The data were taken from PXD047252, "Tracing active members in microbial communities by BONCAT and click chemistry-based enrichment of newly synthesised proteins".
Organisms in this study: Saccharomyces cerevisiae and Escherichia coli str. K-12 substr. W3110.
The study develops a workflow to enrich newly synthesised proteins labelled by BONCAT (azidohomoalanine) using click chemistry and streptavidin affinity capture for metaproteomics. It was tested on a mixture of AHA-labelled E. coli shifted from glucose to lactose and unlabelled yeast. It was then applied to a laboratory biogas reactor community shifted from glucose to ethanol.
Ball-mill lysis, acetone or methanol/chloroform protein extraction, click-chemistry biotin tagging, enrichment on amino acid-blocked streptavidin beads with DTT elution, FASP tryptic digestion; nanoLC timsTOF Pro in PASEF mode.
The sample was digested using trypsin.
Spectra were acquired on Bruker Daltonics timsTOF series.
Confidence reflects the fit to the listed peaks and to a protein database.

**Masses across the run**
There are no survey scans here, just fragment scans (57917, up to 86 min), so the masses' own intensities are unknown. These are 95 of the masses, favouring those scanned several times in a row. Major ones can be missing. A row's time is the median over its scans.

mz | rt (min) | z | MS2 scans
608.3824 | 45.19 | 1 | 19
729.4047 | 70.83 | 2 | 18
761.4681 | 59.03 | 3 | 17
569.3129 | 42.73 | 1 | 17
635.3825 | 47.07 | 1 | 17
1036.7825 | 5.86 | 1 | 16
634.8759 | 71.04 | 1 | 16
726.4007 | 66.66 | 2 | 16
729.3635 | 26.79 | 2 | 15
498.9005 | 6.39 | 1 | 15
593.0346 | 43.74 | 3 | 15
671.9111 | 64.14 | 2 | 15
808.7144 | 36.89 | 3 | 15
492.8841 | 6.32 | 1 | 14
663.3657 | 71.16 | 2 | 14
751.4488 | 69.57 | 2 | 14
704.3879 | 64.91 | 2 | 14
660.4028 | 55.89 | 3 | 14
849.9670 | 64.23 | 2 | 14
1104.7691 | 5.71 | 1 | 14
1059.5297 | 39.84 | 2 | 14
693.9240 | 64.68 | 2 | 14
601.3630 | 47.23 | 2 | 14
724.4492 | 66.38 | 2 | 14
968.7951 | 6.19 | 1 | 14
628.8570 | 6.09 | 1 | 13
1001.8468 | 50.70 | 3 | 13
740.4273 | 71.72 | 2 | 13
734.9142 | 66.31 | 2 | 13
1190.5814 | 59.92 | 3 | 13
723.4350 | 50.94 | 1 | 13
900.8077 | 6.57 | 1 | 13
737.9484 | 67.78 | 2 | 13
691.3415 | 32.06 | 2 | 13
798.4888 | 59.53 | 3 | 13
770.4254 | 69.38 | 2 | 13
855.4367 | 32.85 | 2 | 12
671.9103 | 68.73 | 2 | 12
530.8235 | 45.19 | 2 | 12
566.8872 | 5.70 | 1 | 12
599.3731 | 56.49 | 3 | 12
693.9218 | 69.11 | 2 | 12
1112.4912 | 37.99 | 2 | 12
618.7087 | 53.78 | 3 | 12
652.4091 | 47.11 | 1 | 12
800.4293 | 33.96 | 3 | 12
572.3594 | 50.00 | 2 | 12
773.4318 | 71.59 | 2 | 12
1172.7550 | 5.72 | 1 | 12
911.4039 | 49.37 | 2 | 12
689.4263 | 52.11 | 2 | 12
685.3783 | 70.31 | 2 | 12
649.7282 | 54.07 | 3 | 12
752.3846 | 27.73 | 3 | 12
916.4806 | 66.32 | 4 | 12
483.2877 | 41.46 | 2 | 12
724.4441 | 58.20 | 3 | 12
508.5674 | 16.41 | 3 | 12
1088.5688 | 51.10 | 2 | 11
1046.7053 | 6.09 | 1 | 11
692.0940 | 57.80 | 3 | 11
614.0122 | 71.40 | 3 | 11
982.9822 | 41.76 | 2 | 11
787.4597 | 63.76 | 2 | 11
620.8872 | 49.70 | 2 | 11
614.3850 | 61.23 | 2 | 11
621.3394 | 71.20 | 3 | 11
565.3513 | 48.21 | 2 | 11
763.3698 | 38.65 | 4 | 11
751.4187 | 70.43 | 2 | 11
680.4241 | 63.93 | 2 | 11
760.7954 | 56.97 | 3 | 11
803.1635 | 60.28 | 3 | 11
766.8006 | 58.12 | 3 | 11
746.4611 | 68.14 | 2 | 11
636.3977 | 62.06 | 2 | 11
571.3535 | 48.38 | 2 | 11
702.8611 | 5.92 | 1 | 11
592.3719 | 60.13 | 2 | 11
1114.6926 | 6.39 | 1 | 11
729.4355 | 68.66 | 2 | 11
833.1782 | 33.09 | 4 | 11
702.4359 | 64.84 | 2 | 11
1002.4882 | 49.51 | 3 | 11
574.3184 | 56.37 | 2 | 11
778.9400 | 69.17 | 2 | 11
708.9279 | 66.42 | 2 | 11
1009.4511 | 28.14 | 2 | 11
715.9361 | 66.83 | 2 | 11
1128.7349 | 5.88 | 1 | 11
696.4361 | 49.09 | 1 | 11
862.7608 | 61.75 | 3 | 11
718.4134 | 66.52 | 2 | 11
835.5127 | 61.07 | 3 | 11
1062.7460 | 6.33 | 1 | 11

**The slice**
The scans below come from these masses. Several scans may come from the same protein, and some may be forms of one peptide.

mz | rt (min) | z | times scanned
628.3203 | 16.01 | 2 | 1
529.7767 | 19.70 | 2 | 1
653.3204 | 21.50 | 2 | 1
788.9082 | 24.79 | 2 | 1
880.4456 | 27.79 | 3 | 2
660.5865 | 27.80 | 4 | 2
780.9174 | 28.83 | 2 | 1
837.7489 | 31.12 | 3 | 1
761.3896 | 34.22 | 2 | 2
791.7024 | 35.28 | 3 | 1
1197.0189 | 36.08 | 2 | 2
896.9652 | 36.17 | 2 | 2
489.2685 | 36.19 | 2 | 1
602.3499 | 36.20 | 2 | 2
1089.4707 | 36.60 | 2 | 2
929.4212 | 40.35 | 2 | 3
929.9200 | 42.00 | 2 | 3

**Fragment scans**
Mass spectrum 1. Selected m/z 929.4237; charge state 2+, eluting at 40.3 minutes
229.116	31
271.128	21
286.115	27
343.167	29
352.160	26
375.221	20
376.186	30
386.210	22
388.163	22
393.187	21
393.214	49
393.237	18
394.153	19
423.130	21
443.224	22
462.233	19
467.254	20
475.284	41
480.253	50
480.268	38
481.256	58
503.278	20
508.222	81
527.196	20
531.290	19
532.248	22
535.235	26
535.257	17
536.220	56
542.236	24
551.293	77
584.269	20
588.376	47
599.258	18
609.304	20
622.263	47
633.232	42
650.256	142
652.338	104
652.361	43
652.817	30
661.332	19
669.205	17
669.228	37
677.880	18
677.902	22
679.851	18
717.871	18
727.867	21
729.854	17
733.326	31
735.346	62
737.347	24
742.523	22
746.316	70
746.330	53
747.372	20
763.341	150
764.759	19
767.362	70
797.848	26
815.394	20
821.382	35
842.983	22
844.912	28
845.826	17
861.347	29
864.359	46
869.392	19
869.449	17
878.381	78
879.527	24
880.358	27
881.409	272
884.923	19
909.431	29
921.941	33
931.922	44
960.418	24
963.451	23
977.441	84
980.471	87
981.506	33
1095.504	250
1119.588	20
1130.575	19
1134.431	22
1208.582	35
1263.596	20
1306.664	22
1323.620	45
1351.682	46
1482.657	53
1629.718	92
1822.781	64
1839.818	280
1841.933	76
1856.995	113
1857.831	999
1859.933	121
Interpretation: LDFC[Carbamidomethyl]NLDVNDTAAFSR
Reliability: 0.99
Source protein: Glucose-6-phosphate 1-dehydrogenase (zwf, P0AC53)
Explained peaks: 1857.831 -> prec; 881.409 -> y8; 1095.504 -> y10; 763.341 -> b6; 650.256 -> b5; 652.338 -> y6; 1629.718 -> y14; 980.471 -> y9; 977.441 -> b8; 508.222 -> a4; 878.381 -> b7; 551.293 -> y5; 746.316 -> b6-17; 767.362 -> y7; 735.346 -> a6; 536.220 -> b4; 1482.657 -> y13; 480.253 -> y4; 622.263 -> a5; 864.359 -> y15-17^2; 633.232 -> b5-17; 1208.582 -> y11; 733.326 -> y13-17^2; 229.116 -> b2; 652.817 -> y12-18^2; 376.186 -> b3; 861.347 -> b7-17; 535.235 -> FC[Carbamidomethyl]NL internal; 960.418 -> b8-17; 963.451 -> y9-17; 388.163 -> C[Carbamidomethyl]NL internal; 423.130 -> DFC[Carbamidomethyl] internal

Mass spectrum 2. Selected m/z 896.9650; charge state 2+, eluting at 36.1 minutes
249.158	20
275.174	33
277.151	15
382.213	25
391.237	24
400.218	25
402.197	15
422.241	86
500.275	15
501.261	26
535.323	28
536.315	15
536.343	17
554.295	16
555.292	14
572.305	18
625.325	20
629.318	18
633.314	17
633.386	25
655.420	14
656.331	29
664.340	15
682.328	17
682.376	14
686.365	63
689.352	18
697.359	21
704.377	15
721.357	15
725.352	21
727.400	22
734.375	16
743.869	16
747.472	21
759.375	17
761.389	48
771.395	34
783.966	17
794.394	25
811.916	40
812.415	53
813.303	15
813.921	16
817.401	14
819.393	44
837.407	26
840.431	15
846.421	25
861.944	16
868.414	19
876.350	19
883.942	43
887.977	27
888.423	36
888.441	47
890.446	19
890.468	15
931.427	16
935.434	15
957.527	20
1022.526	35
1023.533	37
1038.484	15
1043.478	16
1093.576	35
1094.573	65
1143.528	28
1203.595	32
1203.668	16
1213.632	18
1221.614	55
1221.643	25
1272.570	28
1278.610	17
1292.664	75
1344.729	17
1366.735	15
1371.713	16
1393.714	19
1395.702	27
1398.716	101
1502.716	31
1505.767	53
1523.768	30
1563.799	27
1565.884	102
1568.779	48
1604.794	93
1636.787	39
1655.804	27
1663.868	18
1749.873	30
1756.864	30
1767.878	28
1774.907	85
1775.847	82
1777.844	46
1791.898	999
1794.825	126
Interpretation: AVTQTAQAC[Carbamidomethyl]DLVIFGAK
Reliability: 0.99
Source protein: Glucose-6-phosphate 1-dehydrogenase (zwf, P0AC53)
Explained peaks: 1604.794 -> y15-18; 422.241 -> y4; 1292.664 -> y12; 812.415 -> y15^2+i; 761.389 -> y14^2; 888.441 -> prec-17^2; 811.916 -> y15^2; 1023.533 -> y9+i; 1022.526 -> y9; 1093.576 -> y10; 771.395 -> b8; 275.174 -> y3; 1203.595 -> y11-18; 535.323 -> y5; 887.977 -> prec-18^2; 501.261 -> b5; 382.213 -> b4-18; 1221.643 -> y11; 400.218 -> b4; 747.472 -> y7; 697.359 -> y13^2; 1393.714 -> y13; 572.305 -> b6; 554.295 -> b6-18; 1371.713 -> b13; 931.427 -> b9; 402.197 -> TQTA internal

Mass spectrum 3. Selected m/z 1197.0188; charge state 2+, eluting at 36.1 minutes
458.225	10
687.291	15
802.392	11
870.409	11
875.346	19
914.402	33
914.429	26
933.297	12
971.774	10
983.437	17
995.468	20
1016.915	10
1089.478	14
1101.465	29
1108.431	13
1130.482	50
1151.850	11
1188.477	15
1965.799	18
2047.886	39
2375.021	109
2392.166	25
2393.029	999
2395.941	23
Interpretation: SQEINDQVGEYFEEC[Carbamidomethyl]QVYR
Reliability: 0.90
Source protein: Glucose-6-phosphate 1-dehydrogenase (zwf, P0AC53)
Explained peaks: 2393.029 -> prec; 1130.482 -> y8; 914.429 -> b8; 983.437 -> y7; 687.291 -> b6; 1089.478 -> y17^2; 458.225 -> b4

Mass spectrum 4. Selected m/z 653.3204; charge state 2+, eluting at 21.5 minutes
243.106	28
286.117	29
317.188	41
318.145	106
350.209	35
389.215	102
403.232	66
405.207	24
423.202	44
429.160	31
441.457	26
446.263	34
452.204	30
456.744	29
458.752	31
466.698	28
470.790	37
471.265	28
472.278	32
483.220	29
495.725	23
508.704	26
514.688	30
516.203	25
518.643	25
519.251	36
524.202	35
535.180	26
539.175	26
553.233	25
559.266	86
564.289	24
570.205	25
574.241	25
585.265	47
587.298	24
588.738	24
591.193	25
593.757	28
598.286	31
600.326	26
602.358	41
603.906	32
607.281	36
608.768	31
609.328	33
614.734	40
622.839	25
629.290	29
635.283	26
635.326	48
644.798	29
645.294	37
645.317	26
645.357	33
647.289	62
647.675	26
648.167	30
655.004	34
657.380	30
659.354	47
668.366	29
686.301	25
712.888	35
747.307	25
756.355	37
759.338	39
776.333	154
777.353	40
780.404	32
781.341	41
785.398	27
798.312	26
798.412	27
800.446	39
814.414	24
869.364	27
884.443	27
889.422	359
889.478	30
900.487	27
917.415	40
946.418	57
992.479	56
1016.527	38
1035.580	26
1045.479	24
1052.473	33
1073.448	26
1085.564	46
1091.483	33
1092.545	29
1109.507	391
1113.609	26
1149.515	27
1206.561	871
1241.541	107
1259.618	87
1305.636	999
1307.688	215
Interpretation: VPGYLEEEGANK
Reliability: 0.99
Source protein: Glucose-6-phosphate 1-dehydrogenase (zwf, P0AC53)
Explained peaks: 1206.561 -> y11; 1109.507 -> y10; 889.422 -> y8; 776.333 -> y7; 318.145 -> PGY internal; 389.215 -> y4; 647.289 -> y6; 917.415 -> b8; 645.294 -> prec-17^2+i; 1091.483 -> y10-18; 1052.473 -> y9; 629.290 -> y6-18; 644.798 -> prec-17^2; 243.106 -> GAN internal; 1045.479 -> b10

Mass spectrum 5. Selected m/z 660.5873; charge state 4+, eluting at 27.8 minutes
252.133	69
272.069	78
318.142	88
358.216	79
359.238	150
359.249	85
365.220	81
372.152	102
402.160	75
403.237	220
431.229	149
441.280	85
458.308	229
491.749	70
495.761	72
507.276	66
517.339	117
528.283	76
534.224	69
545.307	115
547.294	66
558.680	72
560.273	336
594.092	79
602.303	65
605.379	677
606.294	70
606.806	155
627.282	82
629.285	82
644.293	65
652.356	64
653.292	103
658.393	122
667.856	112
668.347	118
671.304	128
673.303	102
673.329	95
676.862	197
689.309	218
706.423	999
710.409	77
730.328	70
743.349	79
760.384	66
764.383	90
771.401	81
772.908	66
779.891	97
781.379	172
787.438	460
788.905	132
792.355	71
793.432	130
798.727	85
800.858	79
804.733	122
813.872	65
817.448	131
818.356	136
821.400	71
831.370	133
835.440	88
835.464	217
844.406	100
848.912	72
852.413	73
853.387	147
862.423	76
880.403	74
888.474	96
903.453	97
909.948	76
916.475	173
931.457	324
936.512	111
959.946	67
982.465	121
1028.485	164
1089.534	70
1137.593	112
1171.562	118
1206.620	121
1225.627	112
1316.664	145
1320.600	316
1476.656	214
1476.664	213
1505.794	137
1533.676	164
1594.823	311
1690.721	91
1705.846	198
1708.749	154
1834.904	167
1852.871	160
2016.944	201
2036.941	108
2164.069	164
Interpretation: KVPGYLEEEGANKSSNTETFVAIR
Reliability: 0.99
Source protein: Glucose-6-phosphate 1-dehydrogenase (zwf, P0AC53)
Explained peaks: 706.423 -> y6; 605.379 -> y5; 787.438 -> b7; 560.273 -> PGYLE internal; 1594.823 -> y15; 458.308 -> y4; 689.309 -> PGYLEE internal; 835.464 -> y7; 2016.944 -> b19-18; 1705.846 -> y16-18; 676.862 -> y12^2; 916.475 -> b8; 1834.904 -> y17-18; 1028.485 -> b9-17; 1852.871 -> y17; 359.238 -> y3; 431.229 -> PGYL internal; 788.905 -> y15-18^2; 817.448 -> y7-18; 804.733 -> y22^3; 658.393 -> b6; 982.465 -> y18-18^2; 1206.620 -> y11-18; 668.347 -> y12-17^2; 545.307 -> b5; 667.856 -> y12-18^2; 1137.593 -> y10; 936.512 -> y8; 372.152 -> EGAN internal; 318.142 -> PGY internal; 441.280 -> y4-17; 365.220 -> b4-17; 528.283 -> b5-17; 862.423 -> y16^2; 852.413 -> b16^2; 760.384 -> y14-18^2; 602.303 -> b17^3

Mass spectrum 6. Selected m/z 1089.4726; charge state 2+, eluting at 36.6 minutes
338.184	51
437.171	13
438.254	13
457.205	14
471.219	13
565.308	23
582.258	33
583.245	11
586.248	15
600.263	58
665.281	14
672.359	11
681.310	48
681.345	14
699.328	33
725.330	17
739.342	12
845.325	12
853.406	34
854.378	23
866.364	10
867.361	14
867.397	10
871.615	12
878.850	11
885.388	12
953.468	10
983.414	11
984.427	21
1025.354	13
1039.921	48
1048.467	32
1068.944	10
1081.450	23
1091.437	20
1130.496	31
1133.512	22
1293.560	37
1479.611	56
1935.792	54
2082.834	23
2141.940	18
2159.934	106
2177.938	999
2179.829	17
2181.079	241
Interpretation: EINDQVGEYFEEC[Carbamidomethyl]QVYR
Reliability: 0.99
Source protein: Glucose-6-phosphate 1-dehydrogenase (zwf, P0AC53)
Explained peaks: 2177.938 -> prec; 600.263 -> b5; 1479.611 -> y11; 1935.792 -> y15; 338.184 -> y2; 681.310 -> b6-18; 1293.560 -> y9; 582.258 -> b5-18; 699.328 -> b6; 1048.467 -> b9; 1130.496 -> y8; 565.308 -> y4; 854.378 -> y6; 725.330 -> y5; 457.205 -> NDQV internal; 471.219 -> INDQ internal; 885.388 -> b8; 983.414 -> y7; 583.245 -> b5-17; 867.397 -> b8-18

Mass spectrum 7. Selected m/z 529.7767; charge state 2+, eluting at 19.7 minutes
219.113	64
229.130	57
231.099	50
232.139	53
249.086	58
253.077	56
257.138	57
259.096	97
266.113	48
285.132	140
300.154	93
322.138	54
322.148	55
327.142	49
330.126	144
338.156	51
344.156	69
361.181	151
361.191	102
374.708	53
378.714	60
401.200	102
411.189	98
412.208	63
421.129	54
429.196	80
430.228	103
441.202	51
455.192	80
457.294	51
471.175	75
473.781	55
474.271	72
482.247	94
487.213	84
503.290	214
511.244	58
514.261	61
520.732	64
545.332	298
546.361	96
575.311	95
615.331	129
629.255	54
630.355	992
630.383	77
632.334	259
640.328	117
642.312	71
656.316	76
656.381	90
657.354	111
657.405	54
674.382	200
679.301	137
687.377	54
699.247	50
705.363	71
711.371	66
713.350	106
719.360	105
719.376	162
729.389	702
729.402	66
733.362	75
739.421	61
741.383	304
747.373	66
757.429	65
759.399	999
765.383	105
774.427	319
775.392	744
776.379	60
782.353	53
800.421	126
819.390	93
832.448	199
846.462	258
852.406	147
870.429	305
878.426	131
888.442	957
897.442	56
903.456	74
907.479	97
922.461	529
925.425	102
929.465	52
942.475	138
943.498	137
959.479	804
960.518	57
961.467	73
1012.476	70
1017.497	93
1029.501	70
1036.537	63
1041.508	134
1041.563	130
Interpretation: VAEEVGIEGR
Reliability: 0.99
Source protein: Glucose-6-phosphate 1-dehydrogenase (zwf, P0AC53)
Explained peaks: 759.399 -> y7; 630.355 -> y6; 888.442 -> y8; 959.479 -> y9; 870.429 -> y8-18; 741.383 -> y7-18; 361.181 -> y3; 330.126 -> AEE internal; 401.200 -> a4; 411.189 -> b4-18; 300.154 -> b3; 429.196 -> b4; 474.271 -> y4; 344.156 -> y3-17; 514.261 -> y5-17; 257.138 -> y5-18^2; 232.139 -> y2

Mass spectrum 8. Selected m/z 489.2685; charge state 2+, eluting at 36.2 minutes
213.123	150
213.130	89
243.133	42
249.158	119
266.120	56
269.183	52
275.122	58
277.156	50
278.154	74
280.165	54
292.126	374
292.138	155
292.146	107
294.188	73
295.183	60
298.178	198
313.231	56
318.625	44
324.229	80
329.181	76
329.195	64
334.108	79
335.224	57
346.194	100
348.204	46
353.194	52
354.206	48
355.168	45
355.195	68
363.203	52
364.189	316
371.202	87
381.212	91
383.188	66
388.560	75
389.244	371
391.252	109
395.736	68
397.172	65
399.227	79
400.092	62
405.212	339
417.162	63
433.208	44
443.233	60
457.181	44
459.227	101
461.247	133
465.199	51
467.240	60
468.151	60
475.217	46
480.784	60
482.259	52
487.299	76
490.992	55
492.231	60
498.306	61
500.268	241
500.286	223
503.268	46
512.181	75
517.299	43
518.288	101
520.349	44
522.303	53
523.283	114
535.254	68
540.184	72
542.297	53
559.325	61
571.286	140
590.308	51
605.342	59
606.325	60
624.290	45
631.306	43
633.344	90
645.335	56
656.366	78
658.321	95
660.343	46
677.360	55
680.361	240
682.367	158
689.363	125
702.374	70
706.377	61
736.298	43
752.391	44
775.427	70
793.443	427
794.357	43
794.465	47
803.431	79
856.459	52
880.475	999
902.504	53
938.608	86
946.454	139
Interpretation: PSLYQLEK
Reliability: 0.99
Source protein: Glucose-6-phosphate 1-dehydrogenase (zwf, P0AC53)
Explained peaks: 880.475 -> y7; 793.443 -> y6; 389.244 -> y3; 405.212 -> LYQ internal; 364.189 -> SLY internal; 500.268 -> y4-17; 680.361 -> y5; 298.178 -> b3; 571.286 -> b5-18; 461.247 -> b4; 702.374 -> b6; 775.427 -> y6-18; 443.233 -> b4-18; 280.165 -> b3-18; 517.299 -> y4

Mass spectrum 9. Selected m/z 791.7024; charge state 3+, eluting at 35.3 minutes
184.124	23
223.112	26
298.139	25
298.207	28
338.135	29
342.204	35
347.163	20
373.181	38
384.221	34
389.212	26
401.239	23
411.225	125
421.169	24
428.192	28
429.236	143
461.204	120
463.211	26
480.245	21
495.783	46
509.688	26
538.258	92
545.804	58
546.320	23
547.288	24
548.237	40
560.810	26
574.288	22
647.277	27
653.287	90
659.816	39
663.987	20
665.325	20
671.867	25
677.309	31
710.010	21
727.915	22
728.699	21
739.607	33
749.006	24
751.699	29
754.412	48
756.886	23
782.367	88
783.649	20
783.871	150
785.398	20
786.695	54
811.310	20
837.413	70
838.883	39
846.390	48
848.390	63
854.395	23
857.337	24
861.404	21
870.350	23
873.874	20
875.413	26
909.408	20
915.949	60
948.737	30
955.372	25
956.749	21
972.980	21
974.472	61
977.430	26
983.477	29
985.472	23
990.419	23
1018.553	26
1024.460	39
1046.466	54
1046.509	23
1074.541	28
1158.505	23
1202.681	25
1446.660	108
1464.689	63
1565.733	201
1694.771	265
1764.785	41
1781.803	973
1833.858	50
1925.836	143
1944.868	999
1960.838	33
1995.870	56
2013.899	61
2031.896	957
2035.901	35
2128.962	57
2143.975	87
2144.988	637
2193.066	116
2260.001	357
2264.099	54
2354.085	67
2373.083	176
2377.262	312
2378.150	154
Interpretation: LDLSYSETFNQTHLADAYER
Reliability: 0.99
Source protein: Glucose-6-phosphate 1-dehydrogenase (zwf, P0AC53)
Explained peaks: 1944.868 -> y16; 1781.803 -> y15; 2031.896 -> y17; 2144.988 -> y18; 2260.001 -> y19; 1694.771 -> y14; 1565.733 -> y13; 2373.083 -> prec; 429.236 -> b4; 411.225 -> b4-18; 1446.660 -> y12-18; 538.258 -> y4; 653.287 -> y5; 837.413 -> y7; 1464.689 -> y12; 2013.899 -> y17-18; 974.472 -> y8; 1764.785 -> y15-17; 838.883 -> y14-18^2; 342.204 -> b3; 338.135 -> SYS internal; 421.169 -> ADAY internal; 401.239 -> a4; 574.288 -> b5-18; 909.408 -> b8

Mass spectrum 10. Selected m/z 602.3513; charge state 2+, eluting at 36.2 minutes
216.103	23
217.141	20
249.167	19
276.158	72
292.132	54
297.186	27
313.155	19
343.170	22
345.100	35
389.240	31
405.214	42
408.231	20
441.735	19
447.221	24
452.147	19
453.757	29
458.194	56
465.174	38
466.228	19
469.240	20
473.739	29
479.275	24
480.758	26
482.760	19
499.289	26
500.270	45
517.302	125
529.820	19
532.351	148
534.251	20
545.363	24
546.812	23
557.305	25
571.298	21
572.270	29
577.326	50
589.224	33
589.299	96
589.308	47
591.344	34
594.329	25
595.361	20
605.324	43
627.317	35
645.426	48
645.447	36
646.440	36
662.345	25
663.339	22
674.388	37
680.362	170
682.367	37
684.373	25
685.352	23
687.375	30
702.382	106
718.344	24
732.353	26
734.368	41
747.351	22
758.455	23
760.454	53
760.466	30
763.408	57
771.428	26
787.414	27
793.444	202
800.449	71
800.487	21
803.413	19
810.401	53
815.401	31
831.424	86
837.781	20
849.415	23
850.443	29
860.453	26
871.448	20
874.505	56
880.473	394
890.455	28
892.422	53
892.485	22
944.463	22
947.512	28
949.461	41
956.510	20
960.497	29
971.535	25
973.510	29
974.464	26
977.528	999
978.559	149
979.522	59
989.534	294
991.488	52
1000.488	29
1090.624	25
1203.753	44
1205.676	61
Compared with scan 8, the neutral mass is about 226.17 Da heavier. Recurring here: scan 8's y3, y4, y5, y6 and y7.
Interpretation: LLPSLYQLEK
Reliability: 0.99
Source protein: Glucose-6-phosphate 1-dehydrogenase (zwf, P0AC53)
Explained peaks: 977.528 -> y8; 880.473 -> y7; 793.444 -> y6; 680.362 -> y5; 517.302 -> y4; 702.382 -> PSLYQL internal; 589.299 -> PSLYQ internal; 276.158 -> y2; 500.270 -> y4-17; 405.214 -> LYQ internal; 389.240 -> y3; 960.497 -> y8-17; 480.758 -> y8-17^2; 499.289 -> y4-18; 1090.624 -> y9; 662.345 -> y5-18; 663.339 -> y5-17

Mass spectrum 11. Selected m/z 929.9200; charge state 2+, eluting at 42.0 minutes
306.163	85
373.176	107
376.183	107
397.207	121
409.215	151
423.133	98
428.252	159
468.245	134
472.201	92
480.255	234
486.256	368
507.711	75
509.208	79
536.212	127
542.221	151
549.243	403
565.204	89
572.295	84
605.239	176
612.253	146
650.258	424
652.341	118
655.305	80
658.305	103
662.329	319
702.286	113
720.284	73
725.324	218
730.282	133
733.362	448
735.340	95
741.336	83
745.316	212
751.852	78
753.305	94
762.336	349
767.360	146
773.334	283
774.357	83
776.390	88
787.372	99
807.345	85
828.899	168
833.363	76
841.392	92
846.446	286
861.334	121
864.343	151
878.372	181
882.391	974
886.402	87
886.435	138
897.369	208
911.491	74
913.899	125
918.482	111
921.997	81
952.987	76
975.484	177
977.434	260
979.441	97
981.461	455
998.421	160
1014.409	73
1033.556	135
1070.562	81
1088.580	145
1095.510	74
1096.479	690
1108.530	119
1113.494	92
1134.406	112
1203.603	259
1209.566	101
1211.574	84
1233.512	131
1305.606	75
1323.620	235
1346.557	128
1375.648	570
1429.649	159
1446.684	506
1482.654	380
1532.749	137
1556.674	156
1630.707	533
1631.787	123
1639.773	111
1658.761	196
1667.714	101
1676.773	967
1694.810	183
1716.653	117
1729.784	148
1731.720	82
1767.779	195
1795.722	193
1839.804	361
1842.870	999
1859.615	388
Relative to scan 1, this peptide measures about 0.99 Da heavier. Shared peaks include scan 1's b3, b4, b5, b7, b8, y4, y6 and y7. Moved by the same mass: that scan's y8 to 882.391, y9 to 981.461, y10 to 1096.479, y11 to 1209.566, y14 to 1630.707.
Interpretation: LDFC[Carbamidomethyl]NLDVN[Deamidated]DTAAFSR
Reliability: 0.99
Source protein: Glucose-6-phosphate 1-dehydrogenase (zwf, P0AC53)
Explained peaks: 882.391 -> y8; 1096.479 -> y10; 1630.707 -> y14; 981.461 -> y9; 650.258 -> b5; 977.434 -> b8; 1323.620 -> y12; 480.255 -> y4; 745.316 -> b6-18; 878.372 -> b7; 409.215 -> y3; 767.360 -> y7; 536.212 -> b4; 861.334 -> b7-17; 652.341 -> y6; 376.183 -> b3; 1667.714 -> b15-17; 1209.566 -> y11; 423.133 -> DFC[Carbamidomethyl] internal; 807.345 -> y14-17^2; 1305.606 -> y12-18

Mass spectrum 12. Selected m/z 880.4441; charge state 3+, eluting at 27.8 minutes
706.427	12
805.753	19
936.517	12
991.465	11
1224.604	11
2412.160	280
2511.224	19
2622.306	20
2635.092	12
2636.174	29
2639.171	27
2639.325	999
Interpretation: KVPGYLEEEGANKSSNTETFVAIR
Reliability: 0.90
Source protein: Glucose-6-phosphate 1-dehydrogenase (zwf, P0AC53)
Explained peaks: 2639.325 -> prec; 2412.160 -> y22; 2511.224 -> y23; 706.427 -> y6; 936.517 -> y8; 991.465 -> y18^2; 1224.604 -> y11

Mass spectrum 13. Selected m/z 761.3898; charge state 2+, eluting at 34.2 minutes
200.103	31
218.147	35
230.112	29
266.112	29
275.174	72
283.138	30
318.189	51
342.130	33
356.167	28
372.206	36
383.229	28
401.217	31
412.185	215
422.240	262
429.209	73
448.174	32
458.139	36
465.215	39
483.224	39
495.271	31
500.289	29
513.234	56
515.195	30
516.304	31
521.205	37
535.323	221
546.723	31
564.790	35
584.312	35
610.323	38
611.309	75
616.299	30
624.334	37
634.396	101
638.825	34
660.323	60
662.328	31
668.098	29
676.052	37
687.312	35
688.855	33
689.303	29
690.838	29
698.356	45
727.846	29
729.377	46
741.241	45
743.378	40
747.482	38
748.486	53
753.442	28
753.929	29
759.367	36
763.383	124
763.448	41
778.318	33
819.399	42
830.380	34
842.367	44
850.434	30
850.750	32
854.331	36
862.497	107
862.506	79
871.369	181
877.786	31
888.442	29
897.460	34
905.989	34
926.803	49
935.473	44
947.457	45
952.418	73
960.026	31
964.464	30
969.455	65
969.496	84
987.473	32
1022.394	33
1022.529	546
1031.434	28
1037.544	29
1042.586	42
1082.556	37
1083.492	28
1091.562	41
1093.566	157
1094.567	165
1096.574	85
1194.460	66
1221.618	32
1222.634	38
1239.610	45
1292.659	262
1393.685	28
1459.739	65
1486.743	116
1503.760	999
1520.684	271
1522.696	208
Compared with scan 2, the neutral mass is about 271.15 Da lighter. Shared peaks include scan 2's y3, y4, y5, y7, y9, y10, y11 and y12. Shifted by that mass: scan 2's b5 to 230.112 (b2 here).
Interpretation: QTAQAC[Carbamidomethyl]DLVIFGAK
Reliability: 0.99
Source protein: Glucose-6-phosphate 1-dehydrogenase (zwf, P0AC53)
Explained peaks: 1022.529 -> y9; 1292.659 -> y12; 422.240 -> y4; 535.323 -> y5; 412.185 -> b4-17; 871.369 -> b8-17; 1094.567 -> y10+i; 1093.566 -> y10; 634.396 -> y6; 862.506 -> y8; 611.309 -> y11^2; 429.209 -> b4; 275.174 -> y3; 969.455 -> b9-18; 483.224 -> b5-17; 747.482 -> y7; 218.147 -> y2; 688.855 -> y13-17^2; 987.473 -> b9; 1221.618 -> y11; 401.217 -> a4; 283.138 -> b3-18; 230.112 -> b2

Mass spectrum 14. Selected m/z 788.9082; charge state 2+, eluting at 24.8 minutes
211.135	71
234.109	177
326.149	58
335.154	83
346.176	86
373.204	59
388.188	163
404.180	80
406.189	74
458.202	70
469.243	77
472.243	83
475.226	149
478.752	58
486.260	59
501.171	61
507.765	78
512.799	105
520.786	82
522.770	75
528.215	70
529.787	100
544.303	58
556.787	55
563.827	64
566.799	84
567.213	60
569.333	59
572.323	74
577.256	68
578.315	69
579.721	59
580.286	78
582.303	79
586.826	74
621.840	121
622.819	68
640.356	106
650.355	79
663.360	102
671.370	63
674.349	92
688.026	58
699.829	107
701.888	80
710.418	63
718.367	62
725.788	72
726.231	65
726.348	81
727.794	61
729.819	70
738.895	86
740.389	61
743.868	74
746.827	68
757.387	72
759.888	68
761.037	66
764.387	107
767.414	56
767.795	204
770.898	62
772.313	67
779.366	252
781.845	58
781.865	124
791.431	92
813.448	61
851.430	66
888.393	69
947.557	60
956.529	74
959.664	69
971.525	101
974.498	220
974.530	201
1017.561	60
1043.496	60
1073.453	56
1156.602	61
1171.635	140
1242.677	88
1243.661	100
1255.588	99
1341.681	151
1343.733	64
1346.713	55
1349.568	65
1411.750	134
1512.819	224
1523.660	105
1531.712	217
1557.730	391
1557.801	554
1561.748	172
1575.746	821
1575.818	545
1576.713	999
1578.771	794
Interpretation: VVM[Oxidation]EKPLGTSLATSQ
Reliability: 0.70
Source protein: Glucose-6-phosphate 1-dehydrogenase (zwf, P0AC53), if the peptide is right
Explained peaks: 974.530 -> y10; 234.109 -> y2; 388.188 -> y4-18; 475.226 -> b4; 1171.635 -> b11; 621.840 -> b12^2; 764.387 -> y8; 663.360 -> b13-18^2; 971.525 -> b9; 529.787 -> b10^2; 1242.677 -> b12; 346.176 -> b3; 335.154 -> y3; 406.189 -> y4; 1343.733 -> b13; 813.448 -> b7; 486.260 -> b9^2

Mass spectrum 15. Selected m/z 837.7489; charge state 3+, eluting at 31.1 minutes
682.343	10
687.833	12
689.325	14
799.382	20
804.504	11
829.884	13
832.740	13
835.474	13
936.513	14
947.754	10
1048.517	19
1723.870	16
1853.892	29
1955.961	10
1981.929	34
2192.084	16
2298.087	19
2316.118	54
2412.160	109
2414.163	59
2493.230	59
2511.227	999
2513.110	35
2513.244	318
Interpretation: VPGYLEEEGANKSSNTETFVAIR
Reliability: 0.90
Source protein: Glucose-6-phosphate 1-dehydrogenase (zwf, P0AC53)
Explained peaks: 2511.227 -> prec; 2412.160 -> y22; 1981.929 -> y18; 2298.087 -> y21-17; 1723.870 -> y16; 936.513 -> y8; 835.474 -> y7; 829.884 -> b16-18^2; 687.833 -> b13^2

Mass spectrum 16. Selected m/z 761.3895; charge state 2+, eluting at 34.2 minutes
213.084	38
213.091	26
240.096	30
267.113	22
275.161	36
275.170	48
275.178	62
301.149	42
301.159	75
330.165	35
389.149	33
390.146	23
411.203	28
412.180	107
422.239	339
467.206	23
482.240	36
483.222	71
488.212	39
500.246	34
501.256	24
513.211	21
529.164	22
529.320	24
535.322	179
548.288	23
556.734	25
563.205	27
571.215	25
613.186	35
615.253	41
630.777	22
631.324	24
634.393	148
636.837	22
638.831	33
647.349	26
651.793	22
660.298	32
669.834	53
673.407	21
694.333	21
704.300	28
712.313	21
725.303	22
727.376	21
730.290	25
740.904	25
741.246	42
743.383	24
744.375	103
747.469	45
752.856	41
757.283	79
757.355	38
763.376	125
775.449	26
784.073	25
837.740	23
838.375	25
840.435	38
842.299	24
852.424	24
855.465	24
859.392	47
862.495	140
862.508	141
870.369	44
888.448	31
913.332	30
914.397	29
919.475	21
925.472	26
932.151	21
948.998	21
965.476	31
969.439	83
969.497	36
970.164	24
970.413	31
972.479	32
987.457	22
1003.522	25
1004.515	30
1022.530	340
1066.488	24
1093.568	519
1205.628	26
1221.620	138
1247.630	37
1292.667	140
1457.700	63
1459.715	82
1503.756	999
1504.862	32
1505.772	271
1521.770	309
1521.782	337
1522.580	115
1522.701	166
Same precursor as scan 13 and at about the same time. Shared peaks include scan 13's y5, y6, y7, y8, y9, y10, y11 and y12.
Interpretation: QTAQAC[Carbamidomethyl]DLVIFGAK
Reliability: 0.99
Source protein: Glucose-6-phosphate 1-dehydrogenase (zwf, P0AC53)
Explained peaks: 1093.568 -> y10; 1022.530 -> y9; 422.239 -> y4; 1521.770 -> prec; 535.322 -> y5; 634.393 -> y6; 862.508 -> y8; 1292.667 -> y12; 1221.620 -> y11; 412.180 -> b4-17; 969.439 -> b9-18; 757.283 -> b7-18; 483.222 -> b5-17; 275.170 -> y3; 747.469 -> y7; 870.369 -> b8-18; 301.149 -> b3; 213.084 -> b2-17; 482.240 -> b5-18; 500.246 -> b5; 389.149 -> C[Carbamidomethyl]DL internal; 970.413 -> b9-17; 1004.515 -> y9-18; 411.203 -> b4-18; 987.457 -> b9

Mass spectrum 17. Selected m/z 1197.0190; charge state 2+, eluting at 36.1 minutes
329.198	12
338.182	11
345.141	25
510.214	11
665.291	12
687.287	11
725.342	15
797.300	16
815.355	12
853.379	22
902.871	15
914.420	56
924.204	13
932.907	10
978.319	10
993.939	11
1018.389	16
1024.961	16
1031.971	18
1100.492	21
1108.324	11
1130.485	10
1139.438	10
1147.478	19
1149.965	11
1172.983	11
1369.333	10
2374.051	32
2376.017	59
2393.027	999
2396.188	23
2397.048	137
Same precursor as scan 3 and at about the same time. Recurring here: that scan's b6, b8 and y8.
Interpretation: SQEINDQVGEYFEEC[Carbamidomethyl]QVYR
Reliability: 0.90
Source protein: Glucose-6-phosphate 1-dehydrogenase (zwf, P0AC53)
Explained peaks: 2393.027 -> prec; 914.420 -> b8; 345.141 -> b3; 1100.492 -> b10; 1024.961 -> y16^2; 725.342 -> y5; 902.871 -> y14-17^2; 815.355 -> b7; 687.287 -> b6; 338.182 -> y2; 1130.485 -> y8

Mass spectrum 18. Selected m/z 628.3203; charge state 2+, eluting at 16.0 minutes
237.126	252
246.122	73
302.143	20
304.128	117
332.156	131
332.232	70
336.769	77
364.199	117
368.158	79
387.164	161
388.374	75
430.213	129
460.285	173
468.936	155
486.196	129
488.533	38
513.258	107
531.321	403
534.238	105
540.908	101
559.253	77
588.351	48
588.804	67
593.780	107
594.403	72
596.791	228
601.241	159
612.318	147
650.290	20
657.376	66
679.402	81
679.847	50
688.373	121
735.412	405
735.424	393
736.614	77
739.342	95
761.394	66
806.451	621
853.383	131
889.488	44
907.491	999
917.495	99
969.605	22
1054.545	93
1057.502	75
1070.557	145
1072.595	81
Interpretation: GQYTAGFAQGKK
Reliability: 0.99
Source protein: Glucose-6-phosphate 1-dehydrogenase (zwf, P0AC53)
Explained peaks: 907.491 -> y9; 806.451 -> y8; 735.412 -> y7; 531.321 -> y5; 460.285 -> y4; 1070.557 -> y10; 332.232 -> y3; 889.488 -> y9-18

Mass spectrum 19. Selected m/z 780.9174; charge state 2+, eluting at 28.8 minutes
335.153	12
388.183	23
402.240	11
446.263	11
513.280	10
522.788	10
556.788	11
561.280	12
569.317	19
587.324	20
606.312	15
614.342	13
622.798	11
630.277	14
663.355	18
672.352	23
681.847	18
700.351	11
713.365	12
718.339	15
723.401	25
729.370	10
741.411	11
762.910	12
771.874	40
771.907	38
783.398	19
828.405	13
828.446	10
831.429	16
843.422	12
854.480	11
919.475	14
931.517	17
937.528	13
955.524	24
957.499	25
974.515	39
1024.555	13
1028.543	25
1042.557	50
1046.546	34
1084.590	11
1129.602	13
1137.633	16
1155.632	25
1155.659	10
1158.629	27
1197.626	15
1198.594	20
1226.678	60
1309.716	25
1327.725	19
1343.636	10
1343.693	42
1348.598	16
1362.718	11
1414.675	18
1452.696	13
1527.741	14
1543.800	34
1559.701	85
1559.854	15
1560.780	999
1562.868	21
Interpretation: VVMEKPLGTSLATSQ
Reliability: 0.99
Source protein: Glucose-6-phosphate 1-dehydrogenase (zwf, P0AC53)
Explained peaks: 1226.678 -> b12; 1042.557 -> b10; 974.515 -> y10; 771.907 -> prec-18^2; 1309.716 -> b13-18; 957.499 -> y10-17; 1155.632 -> b11; 955.524 -> b9; 388.183 -> y4-18; 587.324 -> b5; 1327.725 -> b13; 569.317 -> b5-18; 681.847 -> y13^2; 1137.633 -> b11-18; 606.312 -> y6; 1024.555 -> b10-18; 937.528 -> b9-18; 335.153 -> y3; 1084.590 -> y11-18; 854.480 -> b8

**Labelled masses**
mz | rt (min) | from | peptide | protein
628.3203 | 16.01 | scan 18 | GQYTAGFAQGKK | zwf
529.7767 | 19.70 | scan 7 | VAEEVGIEGR | zwf
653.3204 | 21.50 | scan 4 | VPGYLEEEGANK | zwf
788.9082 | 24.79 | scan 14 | VVM[Oxidation]EKPLGTSLATSQ (uncertain) | zwf, if the peptide is right
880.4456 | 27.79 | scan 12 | KVPGYLEEEGANKSSNTETFVAIR | zwf
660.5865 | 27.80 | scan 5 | KVPGYLEEEGANKSSNTETFVAIR | zwf
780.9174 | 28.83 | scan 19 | VVMEKPLGTSLATSQ | zwf
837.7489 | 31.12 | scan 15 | VPGYLEEEGANKSSNTETFVAIR | zwf
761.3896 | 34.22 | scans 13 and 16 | QTAQAC[Carbamidomethyl]DLVIFGAK | zwf
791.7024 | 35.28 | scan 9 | LDLSYSETFNQTHLADAYER | zwf
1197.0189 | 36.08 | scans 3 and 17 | SQEINDQVGEYFEEC[Carbamidomethyl]QVYR | zwf
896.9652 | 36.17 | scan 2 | AVTQTAQAC[Carbamidomethyl]DLVIFGAK | zwf
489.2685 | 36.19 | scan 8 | PSLYQLEK | zwf
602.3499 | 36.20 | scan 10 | LLPSLYQLEK | zwf
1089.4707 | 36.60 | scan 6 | EINDQVGEYFEEC[Carbamidomethyl]QVYR | zwf
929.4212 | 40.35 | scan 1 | LDFC[Carbamidomethyl]NLDVNDTAAFSR | zwf
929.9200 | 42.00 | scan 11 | LDFC[Carbamidomethyl]NLDVN[Deamidated]DTAAFSR | zwf

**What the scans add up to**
- Scans 1, 2, 3, 4, 5, 6, 7, 8, 9, 10, 11, 12, 13, 15, 16, 17, 18 and 19: 14 peptides of Glucose-6-phosphate 1-dehydrogenase (zwf, P0AC53). These scans cover residues 2-18, 26-35, 86-101, 143-174, 213-222, 286-320 and 404-423 of its 491 residues. Scan 14 may belong here too.